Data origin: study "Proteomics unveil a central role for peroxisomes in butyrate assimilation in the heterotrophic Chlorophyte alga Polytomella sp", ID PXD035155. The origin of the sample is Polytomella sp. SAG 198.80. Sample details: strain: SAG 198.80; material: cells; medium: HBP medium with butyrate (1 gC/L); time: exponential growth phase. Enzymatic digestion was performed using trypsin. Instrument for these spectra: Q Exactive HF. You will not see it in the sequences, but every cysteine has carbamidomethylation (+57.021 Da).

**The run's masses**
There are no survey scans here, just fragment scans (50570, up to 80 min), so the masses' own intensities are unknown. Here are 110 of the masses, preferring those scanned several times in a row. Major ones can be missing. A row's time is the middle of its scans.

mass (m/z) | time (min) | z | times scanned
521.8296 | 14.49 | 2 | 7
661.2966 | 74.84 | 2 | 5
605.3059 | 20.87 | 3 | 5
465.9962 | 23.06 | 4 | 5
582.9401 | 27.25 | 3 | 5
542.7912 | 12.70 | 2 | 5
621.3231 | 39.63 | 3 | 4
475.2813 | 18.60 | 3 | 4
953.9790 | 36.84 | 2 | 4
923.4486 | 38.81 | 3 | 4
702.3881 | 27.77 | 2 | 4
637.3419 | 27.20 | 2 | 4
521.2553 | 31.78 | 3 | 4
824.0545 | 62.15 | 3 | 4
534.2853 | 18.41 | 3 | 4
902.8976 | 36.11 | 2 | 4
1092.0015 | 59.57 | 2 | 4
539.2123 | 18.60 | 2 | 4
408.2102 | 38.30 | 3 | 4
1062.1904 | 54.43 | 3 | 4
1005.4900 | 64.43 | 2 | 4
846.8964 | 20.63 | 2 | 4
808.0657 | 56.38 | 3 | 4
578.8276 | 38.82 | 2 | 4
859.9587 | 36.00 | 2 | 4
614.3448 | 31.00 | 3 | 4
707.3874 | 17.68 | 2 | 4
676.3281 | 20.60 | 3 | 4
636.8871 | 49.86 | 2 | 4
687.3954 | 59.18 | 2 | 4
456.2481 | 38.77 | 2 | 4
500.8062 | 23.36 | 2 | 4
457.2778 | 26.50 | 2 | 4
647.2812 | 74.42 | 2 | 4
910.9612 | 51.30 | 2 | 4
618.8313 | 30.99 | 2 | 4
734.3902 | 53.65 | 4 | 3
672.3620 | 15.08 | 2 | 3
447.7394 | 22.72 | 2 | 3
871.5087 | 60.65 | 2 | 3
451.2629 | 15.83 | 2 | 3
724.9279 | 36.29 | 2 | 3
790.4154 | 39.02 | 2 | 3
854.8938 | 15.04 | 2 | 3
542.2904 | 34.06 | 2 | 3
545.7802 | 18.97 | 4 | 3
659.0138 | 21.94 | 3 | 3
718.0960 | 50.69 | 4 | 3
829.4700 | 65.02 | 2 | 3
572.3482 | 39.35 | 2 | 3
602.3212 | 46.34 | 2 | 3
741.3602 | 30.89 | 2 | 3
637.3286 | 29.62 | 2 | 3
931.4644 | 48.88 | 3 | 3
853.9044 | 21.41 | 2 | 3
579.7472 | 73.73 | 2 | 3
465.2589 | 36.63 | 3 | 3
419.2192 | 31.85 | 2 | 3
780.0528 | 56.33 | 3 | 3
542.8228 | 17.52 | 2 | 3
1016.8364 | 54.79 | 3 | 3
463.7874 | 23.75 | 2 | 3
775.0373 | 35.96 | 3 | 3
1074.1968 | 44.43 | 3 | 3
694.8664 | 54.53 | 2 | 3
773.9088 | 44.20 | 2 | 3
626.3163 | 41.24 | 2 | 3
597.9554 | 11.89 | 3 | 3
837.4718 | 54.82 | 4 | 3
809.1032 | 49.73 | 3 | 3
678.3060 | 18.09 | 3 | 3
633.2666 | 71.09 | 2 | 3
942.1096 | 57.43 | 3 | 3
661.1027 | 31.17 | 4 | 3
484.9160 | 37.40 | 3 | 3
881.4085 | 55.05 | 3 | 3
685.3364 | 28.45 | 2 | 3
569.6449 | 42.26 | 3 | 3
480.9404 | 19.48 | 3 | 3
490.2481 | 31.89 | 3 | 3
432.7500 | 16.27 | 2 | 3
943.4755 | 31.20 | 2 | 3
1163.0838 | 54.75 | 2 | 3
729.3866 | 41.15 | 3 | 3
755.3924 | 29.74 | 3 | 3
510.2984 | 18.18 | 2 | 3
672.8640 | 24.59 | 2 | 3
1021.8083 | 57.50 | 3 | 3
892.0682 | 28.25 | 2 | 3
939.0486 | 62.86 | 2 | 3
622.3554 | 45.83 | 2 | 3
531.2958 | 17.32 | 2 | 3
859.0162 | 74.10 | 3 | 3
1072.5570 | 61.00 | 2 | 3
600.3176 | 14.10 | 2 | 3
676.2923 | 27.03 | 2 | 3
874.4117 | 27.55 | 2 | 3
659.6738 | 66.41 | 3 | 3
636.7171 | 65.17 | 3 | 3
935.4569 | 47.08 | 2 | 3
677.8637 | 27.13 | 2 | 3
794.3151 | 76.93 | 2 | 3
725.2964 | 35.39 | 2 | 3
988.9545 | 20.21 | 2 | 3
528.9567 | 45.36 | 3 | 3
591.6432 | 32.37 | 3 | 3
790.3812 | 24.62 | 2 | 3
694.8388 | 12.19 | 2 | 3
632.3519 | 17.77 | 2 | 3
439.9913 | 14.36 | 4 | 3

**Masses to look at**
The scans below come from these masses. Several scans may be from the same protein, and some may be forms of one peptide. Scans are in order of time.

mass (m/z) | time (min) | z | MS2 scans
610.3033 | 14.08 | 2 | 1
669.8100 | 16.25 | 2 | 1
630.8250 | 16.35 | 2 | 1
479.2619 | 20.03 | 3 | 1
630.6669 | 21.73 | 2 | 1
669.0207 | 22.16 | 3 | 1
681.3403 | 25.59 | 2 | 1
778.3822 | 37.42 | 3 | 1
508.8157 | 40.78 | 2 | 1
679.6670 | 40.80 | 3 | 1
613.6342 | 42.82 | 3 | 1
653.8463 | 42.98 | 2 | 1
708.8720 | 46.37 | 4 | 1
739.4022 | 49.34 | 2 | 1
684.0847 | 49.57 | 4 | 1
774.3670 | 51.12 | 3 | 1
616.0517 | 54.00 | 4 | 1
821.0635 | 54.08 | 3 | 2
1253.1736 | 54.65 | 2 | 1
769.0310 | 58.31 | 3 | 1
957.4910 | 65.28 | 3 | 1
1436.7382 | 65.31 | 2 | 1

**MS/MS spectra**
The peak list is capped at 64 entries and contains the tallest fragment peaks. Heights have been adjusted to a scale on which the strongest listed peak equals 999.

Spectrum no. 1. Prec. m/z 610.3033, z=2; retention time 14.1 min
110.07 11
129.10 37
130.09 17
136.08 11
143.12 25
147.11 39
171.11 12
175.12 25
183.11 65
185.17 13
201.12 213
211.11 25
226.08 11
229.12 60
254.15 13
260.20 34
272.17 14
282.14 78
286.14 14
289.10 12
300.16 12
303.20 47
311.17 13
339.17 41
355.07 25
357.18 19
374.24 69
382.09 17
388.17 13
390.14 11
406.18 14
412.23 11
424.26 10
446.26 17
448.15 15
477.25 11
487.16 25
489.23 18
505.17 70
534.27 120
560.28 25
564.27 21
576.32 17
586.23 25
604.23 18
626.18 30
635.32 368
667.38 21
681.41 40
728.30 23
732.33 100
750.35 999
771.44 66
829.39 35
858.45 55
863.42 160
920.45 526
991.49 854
Sequence: EVAGIDTCAGVK
Conf.: firm, 99%
Protein: 3-oxoacyl-[acyl-carrier-protein] synthase (PPAR00522_LOCUS16765, A0A7S0V9B0, Polytomella parva)
Peaks accounted for: {"y1 +K": 147.11, "y3 +GV": 303.20, "y4 +A": 374.24, "y5 +C": 534.27, "y6 +T": 635.32, "y7 +D": 750.35, "y8 +I": 863.42, "y9 +G": 920.45, "y10 +A": 991.49, "b2 +EV": 229.12, "b3 +A": 300.16, "b4 +G": 357.18, "y1-H2O": 129.10, "y1-NH3": 130.09, "y7-H2O": 732.33, "b2-H2O": 211.11, "b3-H2O": 282.14, "b4-H2O": 339.17, "a2": 201.12, "int VA-CO": 143.12, "int VA": 171.11, "int GID": 286.14, "int CAG": 289.10, "int CAGV": 388.17, "int TCAG": 390.14, "int DTCA": 448.15}

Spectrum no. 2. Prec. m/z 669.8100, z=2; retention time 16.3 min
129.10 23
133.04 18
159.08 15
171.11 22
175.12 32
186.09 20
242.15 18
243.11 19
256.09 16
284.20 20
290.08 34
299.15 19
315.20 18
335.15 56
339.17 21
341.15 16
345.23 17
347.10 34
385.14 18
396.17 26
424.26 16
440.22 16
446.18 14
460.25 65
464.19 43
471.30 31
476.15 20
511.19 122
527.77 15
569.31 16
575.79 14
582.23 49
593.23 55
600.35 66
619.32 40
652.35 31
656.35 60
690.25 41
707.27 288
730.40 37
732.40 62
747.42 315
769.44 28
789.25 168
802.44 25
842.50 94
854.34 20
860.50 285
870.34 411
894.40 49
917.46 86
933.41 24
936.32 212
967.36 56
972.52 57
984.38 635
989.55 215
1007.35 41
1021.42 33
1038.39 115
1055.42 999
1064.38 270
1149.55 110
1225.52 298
Sequence: LGIANYNEECR
Conf.: firm, 99%
Protein: isoleucine--tRNA ligase (PPAR00522_LOCUS6755, A0A7S0YDE2, Polytomella parva)
Peaks accounted for: {"y1 +R": 175.12, "y2 +C": 335.15, "y3 +E": 464.19, "y4 +E": 593.23, "y5 +N": 707.27, "y6 +Y": 870.34, "y7 +N": 984.38, "y8 +A": 1055.42, "y10 +GI": 1225.52, "b2 +LG": 171.11, "b3 +I": 284.20, "y3-H2O": 446.18, "y5-NH3": 690.25, "y7-NH3": 967.36, "y8-NH3": 1038.39, "int AN": 186.09, "int GIA": 242.15, "int EC": 290.08, "imm C(cam)": 133.04}

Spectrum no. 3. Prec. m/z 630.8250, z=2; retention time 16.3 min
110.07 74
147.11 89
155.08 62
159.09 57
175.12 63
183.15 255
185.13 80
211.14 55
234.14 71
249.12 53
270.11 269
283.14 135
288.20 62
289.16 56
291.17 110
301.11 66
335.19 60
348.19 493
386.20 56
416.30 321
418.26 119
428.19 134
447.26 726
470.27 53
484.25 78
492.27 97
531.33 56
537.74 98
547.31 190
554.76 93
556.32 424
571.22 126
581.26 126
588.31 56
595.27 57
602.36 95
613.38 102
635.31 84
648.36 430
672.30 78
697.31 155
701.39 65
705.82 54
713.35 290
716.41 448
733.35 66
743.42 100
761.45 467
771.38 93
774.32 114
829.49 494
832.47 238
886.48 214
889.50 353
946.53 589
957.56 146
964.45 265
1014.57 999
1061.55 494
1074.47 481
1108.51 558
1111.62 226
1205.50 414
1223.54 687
Sequence: GAADGGALTEASLK
Conf.: firm, 99%
Protein: Anaphase-promoting complex subunit 4 WD40 domain-containing protein (PPAR00522_LOCUS3386, A0A7S0UR52, Polytomella parva)
Peaks accounted for: {"y1 +K": 147.11, "y4 +ASL": 418.26, "y5 +E": 547.31, "y6 +T": 648.36, "y7 +L": 761.45, "y8 +A": 832.47, "y9 +G": 889.50, "y10 +G": 946.53, "y11 +D": 1061.55, "y7-H2O": 743.42, "b8-H2O": 595.27, "int ADGG": 301.11}

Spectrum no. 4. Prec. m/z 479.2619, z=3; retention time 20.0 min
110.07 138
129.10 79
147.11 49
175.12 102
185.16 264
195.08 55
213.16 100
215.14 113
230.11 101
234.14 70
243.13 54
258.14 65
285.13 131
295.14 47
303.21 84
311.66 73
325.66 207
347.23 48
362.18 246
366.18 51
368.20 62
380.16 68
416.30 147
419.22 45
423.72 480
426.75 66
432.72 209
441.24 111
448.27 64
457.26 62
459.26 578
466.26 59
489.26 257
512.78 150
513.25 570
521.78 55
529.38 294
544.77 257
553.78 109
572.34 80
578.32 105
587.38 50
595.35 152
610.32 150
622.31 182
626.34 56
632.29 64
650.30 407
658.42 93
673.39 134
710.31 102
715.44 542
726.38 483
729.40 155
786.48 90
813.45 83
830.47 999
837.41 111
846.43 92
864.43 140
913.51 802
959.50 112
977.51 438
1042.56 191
Sequence: HFIDHLTIPSQK
Conf.: firm, 99%
Protein: isoleucine--tRNA ligase (PPAR00522_LOCUS6755, A0A7S0YDE2, Polytomella parva)
Peaks accounted for: {"y1 +K": 147.11, "y4 +PSQ": 459.26, "y5 +I": 572.34, "y6 +T": 673.39, "y7 +L": 786.48, "b2 +HF": 285.13, "b4 +ID": 513.25, "b5 +H": 650.30, "b5++": 325.66, "b7 +LT": 864.43, "b7++": 432.72, "b8++ +I": 489.26, "y1-H2O": 129.10, "y2-NH3": 258.14, "y4-H2O": 441.24, "b5-H2O": 632.29, "b7-H2O": 846.43, "b7-H2O++": 423.72, "b8-H2O": 959.50, "a5": 622.31, "int IDH": 366.18, "imm H": 110.07}
Apparently also in the isolation window: LVLEM(ox)DGEIIKR [z=3] - y1 175.12, b2 213.16, y2 303.21, y3 416.30, y4 529.38, y5 658.42, y6 715.44, y7 830.47, y8 977.51

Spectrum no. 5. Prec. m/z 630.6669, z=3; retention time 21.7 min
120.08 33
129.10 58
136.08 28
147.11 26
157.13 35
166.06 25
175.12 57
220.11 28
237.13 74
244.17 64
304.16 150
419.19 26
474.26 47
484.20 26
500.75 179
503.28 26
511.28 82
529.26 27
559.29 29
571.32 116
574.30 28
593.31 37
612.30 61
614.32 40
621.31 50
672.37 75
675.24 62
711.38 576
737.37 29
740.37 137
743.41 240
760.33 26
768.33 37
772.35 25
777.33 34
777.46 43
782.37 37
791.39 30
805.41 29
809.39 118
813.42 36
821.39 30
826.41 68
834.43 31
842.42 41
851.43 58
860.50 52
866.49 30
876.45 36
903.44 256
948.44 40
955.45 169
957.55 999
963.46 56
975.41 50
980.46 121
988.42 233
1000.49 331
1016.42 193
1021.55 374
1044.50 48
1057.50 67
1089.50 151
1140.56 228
Sequence: KTTGITFGKEDPIYYR isolated at M+1
Conf.: good, 85%
Protein: isoleucine--tRNA ligase (PPAR00522_LOCUS6755, A0A7S0YDE2, Polytomella parva)
Peaks accounted for: {"y1 +R": 175.12, "y4 +IYY": 614.32, "y5 +P": 711.38, "y6 +D": 826.41, "y7 +E": 955.45, "y9 +GK": 1140.56, "y6-NH3": 809.39, "imm F": 120.08, "imm Y": 136.08}

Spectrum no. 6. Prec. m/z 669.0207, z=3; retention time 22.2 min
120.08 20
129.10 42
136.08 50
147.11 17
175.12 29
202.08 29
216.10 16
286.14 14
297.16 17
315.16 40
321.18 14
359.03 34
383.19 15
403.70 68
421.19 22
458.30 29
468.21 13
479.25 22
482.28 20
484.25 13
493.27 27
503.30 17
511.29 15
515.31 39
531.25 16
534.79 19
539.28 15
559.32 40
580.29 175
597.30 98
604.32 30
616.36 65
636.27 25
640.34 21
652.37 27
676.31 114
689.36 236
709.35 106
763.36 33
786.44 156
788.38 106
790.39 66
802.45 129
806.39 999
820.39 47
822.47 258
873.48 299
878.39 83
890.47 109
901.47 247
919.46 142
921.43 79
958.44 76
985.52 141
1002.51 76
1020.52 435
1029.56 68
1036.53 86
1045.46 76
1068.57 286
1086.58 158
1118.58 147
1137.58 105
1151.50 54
Sequence: KPSPTPTLYTLPETGTSSK
Conf.: firm, 99%
Protein: Sphingosine-1-phosphate lyase (PPAR00522_LOCUS6480, A0A7S0UW37, Polytomella parva)
Peaks accounted for: {"y1 +K": 147.11, "y3 +SS": 321.18, "y5 +GT": 479.25, "y6 +T": 580.29, "y8 +PE": 806.39, "y8++": 403.70, "y9 +L": 919.46, "y10 +T": 1020.52, "b5": 511.29, "b8 +PTL": 822.47, "b9 +Y": 985.52, "b9++": 493.27, "b10 +T": 1086.58, "y1-H2O": 129.10, "y8-H2O": 788.38, "y9-H2O": 901.47, "y10-H2O": 1002.51, "b10-H2O": 1068.57, "b10-H2O++": 534.79, "b12-NH3++": 640.34, "int SPT": 286.14, "int PSPT": 383.19, "imm Y": 136.08}

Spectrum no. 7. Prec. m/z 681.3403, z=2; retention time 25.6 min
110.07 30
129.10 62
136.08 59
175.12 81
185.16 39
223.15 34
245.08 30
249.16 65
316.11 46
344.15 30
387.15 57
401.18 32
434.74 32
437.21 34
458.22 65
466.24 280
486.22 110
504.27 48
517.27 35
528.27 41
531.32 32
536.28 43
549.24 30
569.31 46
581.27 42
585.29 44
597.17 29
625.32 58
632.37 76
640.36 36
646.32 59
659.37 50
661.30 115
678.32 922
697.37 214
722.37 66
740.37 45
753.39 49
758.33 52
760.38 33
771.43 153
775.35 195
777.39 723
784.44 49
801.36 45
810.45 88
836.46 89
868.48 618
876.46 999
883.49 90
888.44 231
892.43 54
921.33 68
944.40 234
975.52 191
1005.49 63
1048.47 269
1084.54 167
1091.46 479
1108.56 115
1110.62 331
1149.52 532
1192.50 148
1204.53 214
Sequence: AAEDVVVPDGFSR
Conf.: firm, 99%
Protein: Sphingosine-1-phosphate lyase (PPAR00522_LOCUS6480, A0A7S0UW37, Polytomella parva)
Peaks accounted for: {"y1 +R": 175.12, "y4 +GFS": 466.24, "y5 +D": 581.27, "y6 +P": 678.32, "y7 +V": 777.39, "y8 +V": 876.46, "y9 +V": 975.52, "b4": 387.15, "b5 +V": 486.22, "b6 +V": 585.29, "y6-NH3": 661.30, "a5": 458.22, "int AED": 316.11, "int EDV": 344.15}

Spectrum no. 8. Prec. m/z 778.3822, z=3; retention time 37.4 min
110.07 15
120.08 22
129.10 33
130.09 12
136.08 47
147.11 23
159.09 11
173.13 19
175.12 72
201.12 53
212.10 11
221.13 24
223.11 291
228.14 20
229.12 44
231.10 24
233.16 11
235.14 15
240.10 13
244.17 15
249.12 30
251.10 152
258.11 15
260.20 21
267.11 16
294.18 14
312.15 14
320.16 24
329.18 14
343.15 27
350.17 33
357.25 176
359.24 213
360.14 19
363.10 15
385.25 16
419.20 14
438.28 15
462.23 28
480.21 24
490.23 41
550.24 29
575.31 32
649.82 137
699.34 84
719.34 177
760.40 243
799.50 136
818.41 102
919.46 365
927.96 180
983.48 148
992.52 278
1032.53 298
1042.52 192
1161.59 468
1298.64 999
Sequence: SYVETELNVHELTVCSDPLK
Conf.: firm, 99%
Protein: isoleucine--tRNA ligase (PPAR00522_LOCUS6755, A0A7S0YDE2, Polytomella parva)
Peaks accounted for: {"y1 +K": 147.11, "y2 +L": 260.20, "y3 +P": 357.25, "y6 +CSD": 719.34, "y7 +V": 818.41, "y8 +T": 919.46, "y9 +L": 1032.53, "y10 +E": 1161.59, "y11 +H": 1298.64, "y11++": 649.82, "y16++": 927.96, "b2 +SY": 251.10, "b3 +V": 350.17, "y1-H2O": 129.10, "y1-NH3": 130.09, "y17-H2O++": 983.48, "a2": 223.11, "int TV-CO": 173.13, "int TV": 201.12, "int LN": 228.14, "int VE": 229.12, "int ET": 231.10, "int HE": 267.11, "int ETE": 360.14, "int CSD": 363.10, "imm H": 110.07, "imm Y": 136.08}

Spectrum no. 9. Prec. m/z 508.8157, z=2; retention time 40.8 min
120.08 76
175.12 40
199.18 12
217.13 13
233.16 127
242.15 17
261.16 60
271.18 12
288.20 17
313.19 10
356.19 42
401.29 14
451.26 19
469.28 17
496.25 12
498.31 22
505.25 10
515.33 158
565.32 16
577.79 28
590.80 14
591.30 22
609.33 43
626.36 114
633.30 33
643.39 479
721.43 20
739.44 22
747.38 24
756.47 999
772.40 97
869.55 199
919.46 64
Sequence: FLIQNIIR
Conf.: firm, 99%
Protein: isoleucine--tRNA ligase (PPAR00522_LOCUS6755, A0A7S0YDE2, Polytomella parva)
Peaks accounted for: {"y1 +R": 175.12, "y2 +I": 288.20, "y3 +I": 401.29, "y4 +N": 515.33, "y5 +Q": 643.39, "y6 +I": 756.47, "y7 +L": 869.55, "b2 +FL": 261.16, "y2-NH3": 271.18, "y4-NH3": 498.31, "y5-NH3": 626.36, "y6-NH3": 739.44, "a2": 233.16, "int IQ": 242.15, "int IQN": 356.19, "int LIQN": 469.28, "imm F": 120.08}

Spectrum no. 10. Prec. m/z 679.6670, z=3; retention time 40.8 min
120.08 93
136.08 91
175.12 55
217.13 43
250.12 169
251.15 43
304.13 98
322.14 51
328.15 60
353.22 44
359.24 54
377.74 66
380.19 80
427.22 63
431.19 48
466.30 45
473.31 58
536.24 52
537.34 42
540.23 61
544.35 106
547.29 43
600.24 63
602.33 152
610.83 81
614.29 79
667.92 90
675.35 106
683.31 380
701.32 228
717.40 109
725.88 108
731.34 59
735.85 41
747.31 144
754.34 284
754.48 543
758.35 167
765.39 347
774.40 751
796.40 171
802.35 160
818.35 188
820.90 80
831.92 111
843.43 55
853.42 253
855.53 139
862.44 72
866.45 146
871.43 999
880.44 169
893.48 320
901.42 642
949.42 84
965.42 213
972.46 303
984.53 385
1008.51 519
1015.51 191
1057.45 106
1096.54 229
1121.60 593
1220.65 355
Sequence: NYPDPTEVIDKYGADALR
Conf.: firm, 99%
Protein: isoleucine--tRNA ligase (PPAR00522_LOCUS6755, A0A7S0YDE2, Polytomella parva)
Peaks accounted for: {"y1 +R": 175.12, "y3 +AL": 359.24, "y6 +GAD": 602.33, "y7 +Y": 765.39, "y8 +K": 893.48, "y9 +D": 1008.51, "y10 +I": 1121.60, "y11 +V": 1220.65, "y11++": 610.83, "y12++ +E": 675.35, "y13++ +T": 725.88, "y14++ +P": 774.40, "y15++ +D": 831.92, "y16++ +P": 880.44, "y16-H2O++": 871.43, "a2": 250.12, "int PTE": 328.15, "int PTEV": 427.22, "int PDPTE": 540.23, "imm Y": 136.08}
Apparently also in the isolation window: SSFAFAFYM(ox)DR [z=2] - b3 322.14, y4 600.24, y5 747.31, b7 758.35, y6 818.35, y7 965.42

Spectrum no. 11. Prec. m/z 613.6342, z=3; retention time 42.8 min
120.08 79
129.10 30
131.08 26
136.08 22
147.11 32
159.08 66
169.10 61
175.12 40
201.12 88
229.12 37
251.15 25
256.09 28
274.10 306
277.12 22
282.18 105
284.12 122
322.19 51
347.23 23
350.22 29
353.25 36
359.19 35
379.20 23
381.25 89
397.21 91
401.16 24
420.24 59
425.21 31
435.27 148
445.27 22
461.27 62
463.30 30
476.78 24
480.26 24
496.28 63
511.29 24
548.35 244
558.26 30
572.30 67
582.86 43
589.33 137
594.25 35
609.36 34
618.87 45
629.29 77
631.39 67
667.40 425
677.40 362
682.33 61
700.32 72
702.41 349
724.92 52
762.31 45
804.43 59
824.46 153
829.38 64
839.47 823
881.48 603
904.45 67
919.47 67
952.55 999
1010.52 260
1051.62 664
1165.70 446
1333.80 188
Sequence: ANKDAEAEEGFEILFR
Conf.: firm, 99%
Protein: isoleucine--tRNA ligase (PPAR00522_LOCUS6755, A0A7S0YDE2, Polytomella parva)
Peaks accounted for: {"y1 +R": 175.12, "y2 +F": 322.19, "y3 +L": 435.27, "y4 +I": 548.35, "y5 +E": 677.40, "y6 +F": 824.46, "y7 +G": 881.48, "y8 +E": 1010.52, "b6": 629.29, "b7 +A": 700.32, "int AEAE": 401.16, "imm F": 120.08}

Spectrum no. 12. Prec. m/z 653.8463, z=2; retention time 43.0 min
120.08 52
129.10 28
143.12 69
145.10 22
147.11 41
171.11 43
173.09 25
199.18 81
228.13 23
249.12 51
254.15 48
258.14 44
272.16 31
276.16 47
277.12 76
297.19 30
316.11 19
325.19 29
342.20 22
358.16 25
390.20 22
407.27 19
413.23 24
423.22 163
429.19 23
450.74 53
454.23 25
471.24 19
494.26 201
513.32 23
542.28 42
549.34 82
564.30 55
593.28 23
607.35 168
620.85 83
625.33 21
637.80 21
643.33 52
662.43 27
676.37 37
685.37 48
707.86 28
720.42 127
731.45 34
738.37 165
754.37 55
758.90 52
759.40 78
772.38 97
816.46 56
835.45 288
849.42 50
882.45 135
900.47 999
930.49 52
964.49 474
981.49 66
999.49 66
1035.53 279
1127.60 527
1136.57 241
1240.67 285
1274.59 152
Sequence: GLTAEDILAFEK
Conf.: firm, 99%
Protein: isoleucine--tRNA ligase (PPAR00522_LOCUS6755, A0A7S0YDE2, Polytomella parva)
Peaks accounted for: {"y1 +K": 147.11, "y2 +E": 276.16, "y3 +F": 423.22, "y4 +A": 494.26, "y5 +L": 607.35, "y7 +DI": 835.45, "y8 +E": 964.49, "y9 +A": 1035.53, "y10 +T": 1136.57, "b2 +GL": 171.11, "b3 +T": 272.16, "y1-H2O": 129.10, "y2-H2O": 258.14, "b3-H2O": 254.15, "b4-H2O": 325.19, "b5-H2O": 454.23, "a2": 143.12, "int AED": 316.11, "int DIL": 342.20, "int EDI": 358.16, "int DILA": 413.23, "int EDIL": 471.24, "imm F": 120.08}

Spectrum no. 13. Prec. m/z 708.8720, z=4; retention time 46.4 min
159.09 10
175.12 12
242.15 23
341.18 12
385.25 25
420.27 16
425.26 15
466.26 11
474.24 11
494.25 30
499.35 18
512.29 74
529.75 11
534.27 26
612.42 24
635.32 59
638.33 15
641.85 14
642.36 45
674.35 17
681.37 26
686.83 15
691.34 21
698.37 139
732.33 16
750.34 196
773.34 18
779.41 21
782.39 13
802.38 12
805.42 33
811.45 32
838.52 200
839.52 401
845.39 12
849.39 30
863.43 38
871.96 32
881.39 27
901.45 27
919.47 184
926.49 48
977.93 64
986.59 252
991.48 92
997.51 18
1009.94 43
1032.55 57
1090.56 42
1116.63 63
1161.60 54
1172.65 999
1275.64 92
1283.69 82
Compared with scan 1, this peptide measures about 1612.87 Da heavier. Shared peaks include scan 1's y5, y6, y7, y8 and y10.
Sequence: GWLHPTLNLENPIKEVAGIDTCAGVK
Conf.: firm, 99%
Protein: 3-oxoacyl-[acyl-carrier-protein] synthase (PPAR00522_LOCUS16765, A0A7S0V9B0, Polytomella parva)
Peaks accounted for: {"y5": 534.27, "y6 +T": 635.32, "y7 +D": 750.34, "y8 +I": 863.43, "y10 +AG": 991.48, "y11 +V": 1090.56, "y13++ +KE": 674.35, "y15++ +PI": 779.41, "b4": 494.25, "b7 +PTL": 805.42, "b8 +N": 919.47, "b9 +L": 1032.55, "b10 +E": 1161.60, "b11 +N": 1275.64, "b11++": 638.33, "b15++": 871.96, "y7-H2O": 732.33, "b8-H2O": 901.45, "a4": 466.26, "int AGI": 242.15, "imm W": 159.09}

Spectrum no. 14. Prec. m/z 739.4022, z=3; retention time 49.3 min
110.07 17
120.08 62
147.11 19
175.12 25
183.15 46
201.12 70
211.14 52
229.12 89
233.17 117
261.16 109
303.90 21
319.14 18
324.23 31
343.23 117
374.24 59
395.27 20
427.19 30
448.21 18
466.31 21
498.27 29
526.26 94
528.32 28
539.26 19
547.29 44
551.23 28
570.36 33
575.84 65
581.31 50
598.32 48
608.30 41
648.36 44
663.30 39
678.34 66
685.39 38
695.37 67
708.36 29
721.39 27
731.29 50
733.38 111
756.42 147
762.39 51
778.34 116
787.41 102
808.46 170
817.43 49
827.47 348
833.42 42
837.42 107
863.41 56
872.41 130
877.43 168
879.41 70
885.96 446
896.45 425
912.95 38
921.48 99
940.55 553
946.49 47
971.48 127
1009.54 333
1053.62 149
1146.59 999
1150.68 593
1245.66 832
Sequence: FILAPTNNVVHIYSVVTGDR isolated at M+1
Conf.: firm, 99%
Protein: Anaphase-promoting complex subunit 4 WD40 domain-containing protein (PPAR00522_LOCUS3386, A0A7S0UR52, Polytomella parva)
Peaks accounted for: {"y1 +R": 175.12, "y4 +TGD": 448.21, "y5 +V": 547.29, "y7 +SV": 733.38, "y8 +Y": 896.45, "y9 +I": 1009.54, "y10 +H": 1146.59, "y11 +V": 1245.66, "y16++": 885.96, "y17++ +A": 921.48, "b2 +FI": 261.16, "b3 +L": 374.24, "a2": 233.17, "int VT": 201.12, "int ILAP": 395.27, "int PTNN": 427.19, "int PTNNV": 526.26, "imm H": 110.07, "imm F": 120.08}

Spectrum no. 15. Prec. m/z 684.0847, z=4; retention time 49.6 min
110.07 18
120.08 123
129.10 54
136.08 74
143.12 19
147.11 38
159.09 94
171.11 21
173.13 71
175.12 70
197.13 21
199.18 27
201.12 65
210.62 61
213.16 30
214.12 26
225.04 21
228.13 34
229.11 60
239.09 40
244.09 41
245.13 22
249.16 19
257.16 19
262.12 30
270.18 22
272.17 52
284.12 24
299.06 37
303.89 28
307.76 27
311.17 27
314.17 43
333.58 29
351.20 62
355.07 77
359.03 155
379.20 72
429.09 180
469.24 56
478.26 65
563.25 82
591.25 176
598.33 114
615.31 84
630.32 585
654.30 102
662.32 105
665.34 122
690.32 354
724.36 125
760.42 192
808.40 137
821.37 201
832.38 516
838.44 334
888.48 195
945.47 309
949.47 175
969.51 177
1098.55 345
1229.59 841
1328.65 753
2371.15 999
Sequence: DRDGFVMGEGAGVLVMESLEHAEKR isolated at M+1
Conf.: good, 90%
Protein: 3-oxoacyl-[acyl-carrier-protein] synthase (PPAR00522_LOCUS16765, A0A7S0V9B0, Polytomella parva)
Peaks accounted for: {"y1 +R": 175.12, "y5+++": 214.12, "y8 +SLE": 969.51, "y9 +E": 1098.55, "y10 +M": 1229.59, "y10++": 615.31, "y11 +V": 1328.65, "b5": 591.25, "b6 +V": 690.32, "b7 +M": 821.37, "a5": 563.25, "int AGV": 228.13, "int GEG": 244.09, "int GVL": 270.18, "imm H": 110.07, "imm F": 120.08}

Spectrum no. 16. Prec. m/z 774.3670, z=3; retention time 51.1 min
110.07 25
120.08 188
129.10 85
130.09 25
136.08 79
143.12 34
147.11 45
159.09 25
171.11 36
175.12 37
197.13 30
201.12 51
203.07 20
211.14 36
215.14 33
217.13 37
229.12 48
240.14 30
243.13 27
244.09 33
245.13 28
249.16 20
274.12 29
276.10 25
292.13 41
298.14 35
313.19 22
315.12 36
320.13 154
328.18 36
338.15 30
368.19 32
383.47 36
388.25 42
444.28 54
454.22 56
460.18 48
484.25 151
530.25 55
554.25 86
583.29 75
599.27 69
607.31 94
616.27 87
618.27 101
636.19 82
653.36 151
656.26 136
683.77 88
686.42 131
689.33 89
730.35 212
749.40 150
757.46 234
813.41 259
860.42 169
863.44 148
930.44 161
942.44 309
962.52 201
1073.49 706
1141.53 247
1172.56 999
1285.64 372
Sequence: DGFVM(ox)GEGAGVLVMESLEHAEK
Conf.: good, 90%
Protein: 3-oxoacyl-[acyl-carrier-protein] synthase (PPAR00522_LOCUS16765, A0A7S0V9B0, Polytomella parva)
Peaks accounted for: {"y1 +K": 147.11, "y4 +HAE": 484.25, "y7 +SLE": 813.41, "y8 +E": 942.44, "y9 +M": 1073.49, "y10 +V": 1172.56, "y11 +L": 1285.64, "b3 +DGF": 320.13, "y1-H2O": 129.10, "y1-NH3": 130.09, "y5-H2O++": 298.14, "a3": 292.13, "int SL": 201.12, "int LE-CO": 215.14, "int LE": 243.13, "int GEG": 244.09, "int EHA": 338.15, "imm H": 110.07, "imm F": 120.08}

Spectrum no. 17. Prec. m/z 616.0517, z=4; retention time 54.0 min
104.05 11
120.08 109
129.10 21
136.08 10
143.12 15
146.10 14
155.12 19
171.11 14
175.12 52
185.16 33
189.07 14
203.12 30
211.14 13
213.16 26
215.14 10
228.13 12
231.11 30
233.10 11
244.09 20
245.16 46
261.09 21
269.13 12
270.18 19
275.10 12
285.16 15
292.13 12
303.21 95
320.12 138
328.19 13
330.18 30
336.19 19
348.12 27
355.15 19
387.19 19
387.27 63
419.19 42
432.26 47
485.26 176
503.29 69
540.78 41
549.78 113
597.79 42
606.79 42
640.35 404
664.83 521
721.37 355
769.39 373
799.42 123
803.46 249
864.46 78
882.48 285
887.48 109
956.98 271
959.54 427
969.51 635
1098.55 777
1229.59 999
Sequence: DGFVMGEGAGVLVMESLEHAEKR
Conf.: firm, 99%
Protein: 3-oxoacyl-[acyl-carrier-protein] synthase (PPAR00522_LOCUS16765, A0A7S0V9B0, Polytomella parva)
Peaks accounted for: {"y1 +R": 175.12, "y2 +K": 303.21, "y3 +E": 432.26, "y4 +A": 503.29, "y5 +H": 640.35, "y6 +E": 769.39, "y7 +L": 882.48, "y8 +S": 969.51, "y8++": 485.26, "y9 +E": 1098.55, "y9++": 549.78, "y10 +M": 1229.59, "y11++ +V": 664.83, "y12++ +L": 721.37, "y14++ +GV": 799.42, "b3 +DGF": 320.12, "b4 +V": 419.19, "y7-H2O": 864.46, "y9-H2O++": 540.78, "y10-NH3++": 606.79, "a3": 292.13, "int VL-CO": 185.16, "int MG": 189.07, "int VM-CO": 203.12, "int VL": 213.16, "int AGV": 228.13, "int VM": 231.11, "int ME-CO": 233.10, "int GEG": 244.09, "int ME": 261.09, "int GVL": 270.18, "int GAGV": 285.16, "int MES": 348.12, "imm M": 104.05, "imm F": 120.08}

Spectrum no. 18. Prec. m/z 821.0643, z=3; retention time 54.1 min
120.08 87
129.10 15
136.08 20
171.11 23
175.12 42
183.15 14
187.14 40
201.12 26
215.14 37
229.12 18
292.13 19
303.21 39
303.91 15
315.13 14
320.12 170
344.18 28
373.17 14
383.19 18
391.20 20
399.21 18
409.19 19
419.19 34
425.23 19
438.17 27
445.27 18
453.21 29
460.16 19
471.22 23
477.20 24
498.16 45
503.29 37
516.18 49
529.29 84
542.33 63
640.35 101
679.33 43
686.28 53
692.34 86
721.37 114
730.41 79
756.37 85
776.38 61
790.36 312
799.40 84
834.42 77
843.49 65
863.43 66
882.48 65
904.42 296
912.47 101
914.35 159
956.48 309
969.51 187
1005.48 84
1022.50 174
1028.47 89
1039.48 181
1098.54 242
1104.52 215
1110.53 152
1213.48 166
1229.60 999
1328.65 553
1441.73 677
Same neutral mass as scan 17, in a different charge state and at about the same time. The peaks in common include scan 17's y2, y4, y5, y7, y8, y9, y10 and y12++.
Sequence: DGFVMGEGAGVLVMESLEHAEKR
Conf.: firm, 99%
Protein: 3-oxoacyl-[acyl-carrier-protein] synthase (PPAR00522_LOCUS16765, A0A7S0V9B0, Polytomella parva)
Peaks accounted for: {"y1 +R": 175.12, "y2 +K": 303.21, "y4 +AE": 503.29, "y5 +H": 640.35, "y7 +LE": 882.48, "y8 +S": 969.51, "y9 +E": 1098.54, "y10 +M": 1229.60, "y11 +V": 1328.65, "y12 +L": 1441.73, "y12++": 721.37, "y18++": 956.48, "b3 +DGF": 320.12, "b4 +V": 419.19, "a3": 292.13, "int SL": 201.12, "int GEGA": 315.13, "imm F": 120.08}

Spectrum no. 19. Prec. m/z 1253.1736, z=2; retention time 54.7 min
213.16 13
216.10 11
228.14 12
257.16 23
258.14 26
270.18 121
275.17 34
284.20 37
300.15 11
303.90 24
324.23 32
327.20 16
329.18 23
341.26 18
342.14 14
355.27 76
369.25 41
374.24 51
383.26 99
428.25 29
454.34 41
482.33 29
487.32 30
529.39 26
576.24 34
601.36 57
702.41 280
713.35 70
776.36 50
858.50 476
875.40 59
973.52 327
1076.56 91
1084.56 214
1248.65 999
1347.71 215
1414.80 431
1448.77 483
Sequence: VGILVGSGM(ox)GGLTVFQDGVTNLVQK
Conf.: firm, 99%
Protein: 3-oxoacyl-[acyl-carrier-protein] synthase (PPAR00522_LOCUS16765, A0A7S0V9B0, Polytomella parva)
Peaks accounted for: {"y2 +QK": 275.17, "y3 +V": 374.24, "y4 +L": 487.32, "y5 +N": 601.36, "y6 +T": 702.41, "y8 +GV": 858.50, "y9 +D": 973.52, "y11 +FQ": 1248.65, "y12 +V": 1347.71, "y13 +T": 1448.77, "b3 +VGI": 270.18, "b4 +L": 383.26, "b5 +V": 482.33, "y2-H2O": 257.16, "y2-NH3": 258.14, "y10-NH3": 1084.56, "a4": 355.27, "a5": 454.34, "int LV": 213.16, "int TN": 216.10, "int NL": 228.14, "int GIL": 284.20, "int NLV": 327.20, "int TNL": 329.18, "int VTNL": 428.25}

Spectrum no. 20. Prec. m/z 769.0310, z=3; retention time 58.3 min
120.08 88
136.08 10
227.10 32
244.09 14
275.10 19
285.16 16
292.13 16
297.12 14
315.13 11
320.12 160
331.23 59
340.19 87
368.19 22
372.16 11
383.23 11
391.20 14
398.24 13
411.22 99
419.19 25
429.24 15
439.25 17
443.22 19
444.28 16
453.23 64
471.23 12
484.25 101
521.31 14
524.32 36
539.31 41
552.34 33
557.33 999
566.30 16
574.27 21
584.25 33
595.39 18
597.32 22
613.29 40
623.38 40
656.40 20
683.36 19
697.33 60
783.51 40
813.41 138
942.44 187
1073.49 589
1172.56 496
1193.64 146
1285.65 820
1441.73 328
Against scan 16, the neutral mass is about 16.01 Da lighter. Shared peaks include scan 16's b3, y4, y7, y8, y9, y10 and y11.
Sequence: DGFVMGEGAGVLVMESLEHAEK
Conf.: good, 90%
Protein: 3-oxoacyl-[acyl-carrier-protein] synthase (PPAR00522_LOCUS16765, A0A7S0V9B0, Polytomella parva)
Peaks accounted for: {"y4": 484.25, "y5 +E": 613.29, "y7 +SL": 813.41, "y8 +E": 942.44, "y9 +M": 1073.49, "y10 +V": 1172.56, "y11 +L": 1285.65, "y13 +GV": 1441.73, "b3 +DGF": 320.12, "b4 +V": 419.19, "a3": 292.13, "a4": 391.20, "int GEG": 244.09, "int GAGV": 285.16, "int GEGA": 315.13, "imm F": 120.08}

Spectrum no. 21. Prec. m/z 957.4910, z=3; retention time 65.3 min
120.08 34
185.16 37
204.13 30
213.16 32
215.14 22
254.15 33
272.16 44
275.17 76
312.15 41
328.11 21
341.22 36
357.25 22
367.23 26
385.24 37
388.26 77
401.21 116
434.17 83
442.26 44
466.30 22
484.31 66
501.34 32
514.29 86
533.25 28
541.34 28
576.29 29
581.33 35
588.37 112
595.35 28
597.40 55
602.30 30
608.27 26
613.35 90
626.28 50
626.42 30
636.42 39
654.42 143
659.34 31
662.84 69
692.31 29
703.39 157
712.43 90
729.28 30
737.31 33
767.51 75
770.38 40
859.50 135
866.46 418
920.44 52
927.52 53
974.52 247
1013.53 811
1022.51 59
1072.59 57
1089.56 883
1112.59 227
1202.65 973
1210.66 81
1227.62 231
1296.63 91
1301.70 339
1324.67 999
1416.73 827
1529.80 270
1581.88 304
Sequence: IVITGLGLCSVFGNDPDVFYDSLLAGK
Conf.: firm, 99%
Protein: 3-oxoacyl-[acyl-carrier-protein] synthase (PPAR00522_LOCUS16765, A0A7S0V9B0, Polytomella parva)
Peaks accounted for: {"y2 +GK": 204.13, "y3 +A": 275.17, "y4 +L": 388.26, "y5 +L": 501.34, "y6 +S": 588.37, "y7 +D": 703.39, "y8 +Y": 866.46, "y9 +F": 1013.53, "y10 +V": 1112.59, "y11 +D": 1227.62, "y12 +P": 1324.67, "y12++": 662.84, "b2 +IV": 213.16, "b5 +ITG": 484.31, "b6 +L": 597.40, "b7 +G": 654.42, "b8 +L": 767.51, "b9 +C": 927.52, "y17-NH3++": 920.44, "b5-H2O": 466.30, "b7-H2O": 636.42, "a2": 185.16, "a7": 626.42, "int IT": 215.14, "int ITG-H2O": 254.15, "int ITG": 272.16, "int PDV": 312.15, "int DPD": 328.11, "int GLGL": 341.22, "int ITGL": 385.24, "int FGND": 434.17, "imm F": 120.08}

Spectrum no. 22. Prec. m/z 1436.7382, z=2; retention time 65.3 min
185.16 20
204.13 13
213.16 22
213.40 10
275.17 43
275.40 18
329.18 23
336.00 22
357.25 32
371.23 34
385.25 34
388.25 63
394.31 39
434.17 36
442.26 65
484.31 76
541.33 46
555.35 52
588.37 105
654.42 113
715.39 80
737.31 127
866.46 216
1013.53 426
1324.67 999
Sequence: IVITGLGLCSVFGNDPDVFYDSLLAGK isolated at M+2
Conf.: good, 85%
Protein: 3-oxoacyl-[acyl-carrier-protein] synthase (PPAR00522_LOCUS16765, A0A7S0V9B0, Polytomella parva)
Peaks accounted for: {"y2 +GK": 204.13, "y3 +A": 275.17, "y4 +L": 388.25, "y6 +SL": 588.37, "y8 +YD": 866.46, "y9 +F": 1013.53, "y12 +PDV": 1324.67, "b2 +IV": 213.16, "b5 +ITG": 484.31, "b7 +LG": 654.42, "y4-NH3": 371.23, "a2": 185.16, "int TGLG": 329.18, "int FGND": 434.17, "int PDVFYD": 737.31}

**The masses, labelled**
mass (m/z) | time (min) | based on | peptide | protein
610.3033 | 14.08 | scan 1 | EVAGIDTCAGVK | 3-oxoacyl-[acyl-carrier-protein] synthase (A0A7S0V9B0)
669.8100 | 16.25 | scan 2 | LGIANYNEECR | isoleucine--tRNA ligase (A0A7S0YDE2)
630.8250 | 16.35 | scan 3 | GAADGGALTEASLK | Anaphase-promoting complex subunit 4 WD40 domain-containing protein (A0A7S0UR52)
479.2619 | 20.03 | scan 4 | HFIDHLTIPSQK | isoleucine--tRNA ligase (A0A7S0YDE2)
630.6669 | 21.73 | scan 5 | KTTGITFGKEDPIYYR isolated at M+1 | isoleucine--tRNA ligase (A0A7S0YDE2)
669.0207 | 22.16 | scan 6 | KPSPTPTLYTLPETGTSSK | Sphingosine-1-phosphate lyase (A0A7S0UW37)
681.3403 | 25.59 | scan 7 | AAEDVVVPDGFSR | Sphingosine-1-phosphate lyase (A0A7S0UW37)
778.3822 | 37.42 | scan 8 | SYVETELNVHELTVCSDPLK | isoleucine--tRNA ligase (A0A7S0YDE2)
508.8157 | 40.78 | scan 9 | FLIQNIIR | isoleucine--tRNA ligase (A0A7S0YDE2)
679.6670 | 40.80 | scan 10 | NYPDPTEVIDKYGADALR | isoleucine--tRNA ligase (A0A7S0YDE2)
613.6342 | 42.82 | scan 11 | ANKDAEAEEGFEILFR | isoleucine--tRNA ligase (A0A7S0YDE2)
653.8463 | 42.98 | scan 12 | GLTAEDILAFEK | isoleucine--tRNA ligase (A0A7S0YDE2)
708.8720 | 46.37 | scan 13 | GWLHPTLNLENPIKEVAGIDTCAGVK | 3-oxoacyl-[acyl-carrier-protein] synthase (A0A7S0V9B0)
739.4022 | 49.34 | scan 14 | FILAPTNNVVHIYSVVTGDR isolated at M+1 | Anaphase-promoting complex subunit 4 WD40 domain-containing protein (A0A7S0UR52)
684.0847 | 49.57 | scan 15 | DRDGFVMGEGAGVLVMESLEHAEKR isolated at M+1 | 3-oxoacyl-[acyl-carrier-protein] synthase (A0A7S0V9B0)
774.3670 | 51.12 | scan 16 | DGFVM(ox)GEGAGVLVMESLEHAEK | 3-oxoacyl-[acyl-carrier-protein] synthase (A0A7S0V9B0)
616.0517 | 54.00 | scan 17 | DGFVMGEGAGVLVMESLEHAEKR | 3-oxoacyl-[acyl-carrier-protein] synthase (A0A7S0V9B0)
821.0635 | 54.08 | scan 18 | DGFVMGEGAGVLVMESLEHAEKR | 3-oxoacyl-[acyl-carrier-protein] synthase (A0A7S0V9B0)
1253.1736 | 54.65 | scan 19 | VGILVGSGM(ox)GGLTVFQDGVTNLVQK | 3-oxoacyl-[acyl-carrier-protein] synthase (A0A7S0V9B0)
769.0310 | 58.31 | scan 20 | DGFVMGEGAGVLVMESLEHAEK | 3-oxoacyl-[acyl-carrier-protein] synthase (A0A7S0V9B0)
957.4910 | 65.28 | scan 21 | IVITGLGLCSVFGNDPDVFYDSLLAGK | 3-oxoacyl-[acyl-carrier-protein] synthase (A0A7S0V9B0)
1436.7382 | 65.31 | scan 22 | IVITGLGLCSVFGNDPDVFYDSLLAGK isolated at M+2 | 3-oxoacyl-[acyl-carrier-protein] synthase (A0A7S0V9B0)

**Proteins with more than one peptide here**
- Scans 1, 13, 15, 16, 17, 18, 19, 20, 21 and 22: 7 peptides of 3-oxoacyl-[acyl-carrier-protein] synthase (PPAR00522_LOCUS16765, A0A7S0V9B0, Polytomella parva). These scans cover residues 41-67, 143-167, 268-292 and 402-427 of its 456 residues.
- Scans 2, 4, 5, 8, 9, 10, 11 and 12: 8 peptides of isoleucine--tRNA ligase (PPAR00522_LOCUS6755, A0A7S0YDE2, Polytomella parva). These scans cover residues 204-214, 376-391, 612-623, 718-735, 773-780, 1006-1025, 1055-1066 and 1137-1152 of its 1223 residues.
- Scans 3 and 14: 2 peptides of Anaphase-promoting complex subunit 4 WD40 domain-containing protein (PPAR00522_LOCUS3386, A0A7S0UR52, Polytomella parva). These scans cover residues 20-39 and 487-500 of its 702 residues.
- Scans 6 and 7: 2 peptides of Sphingosine-1-phosphate lyase (PPAR00522_LOCUS6480, A0A7S0UW37, Polytomella parva). These scans cover residues 131-149 and 159-171 of its 284 residues.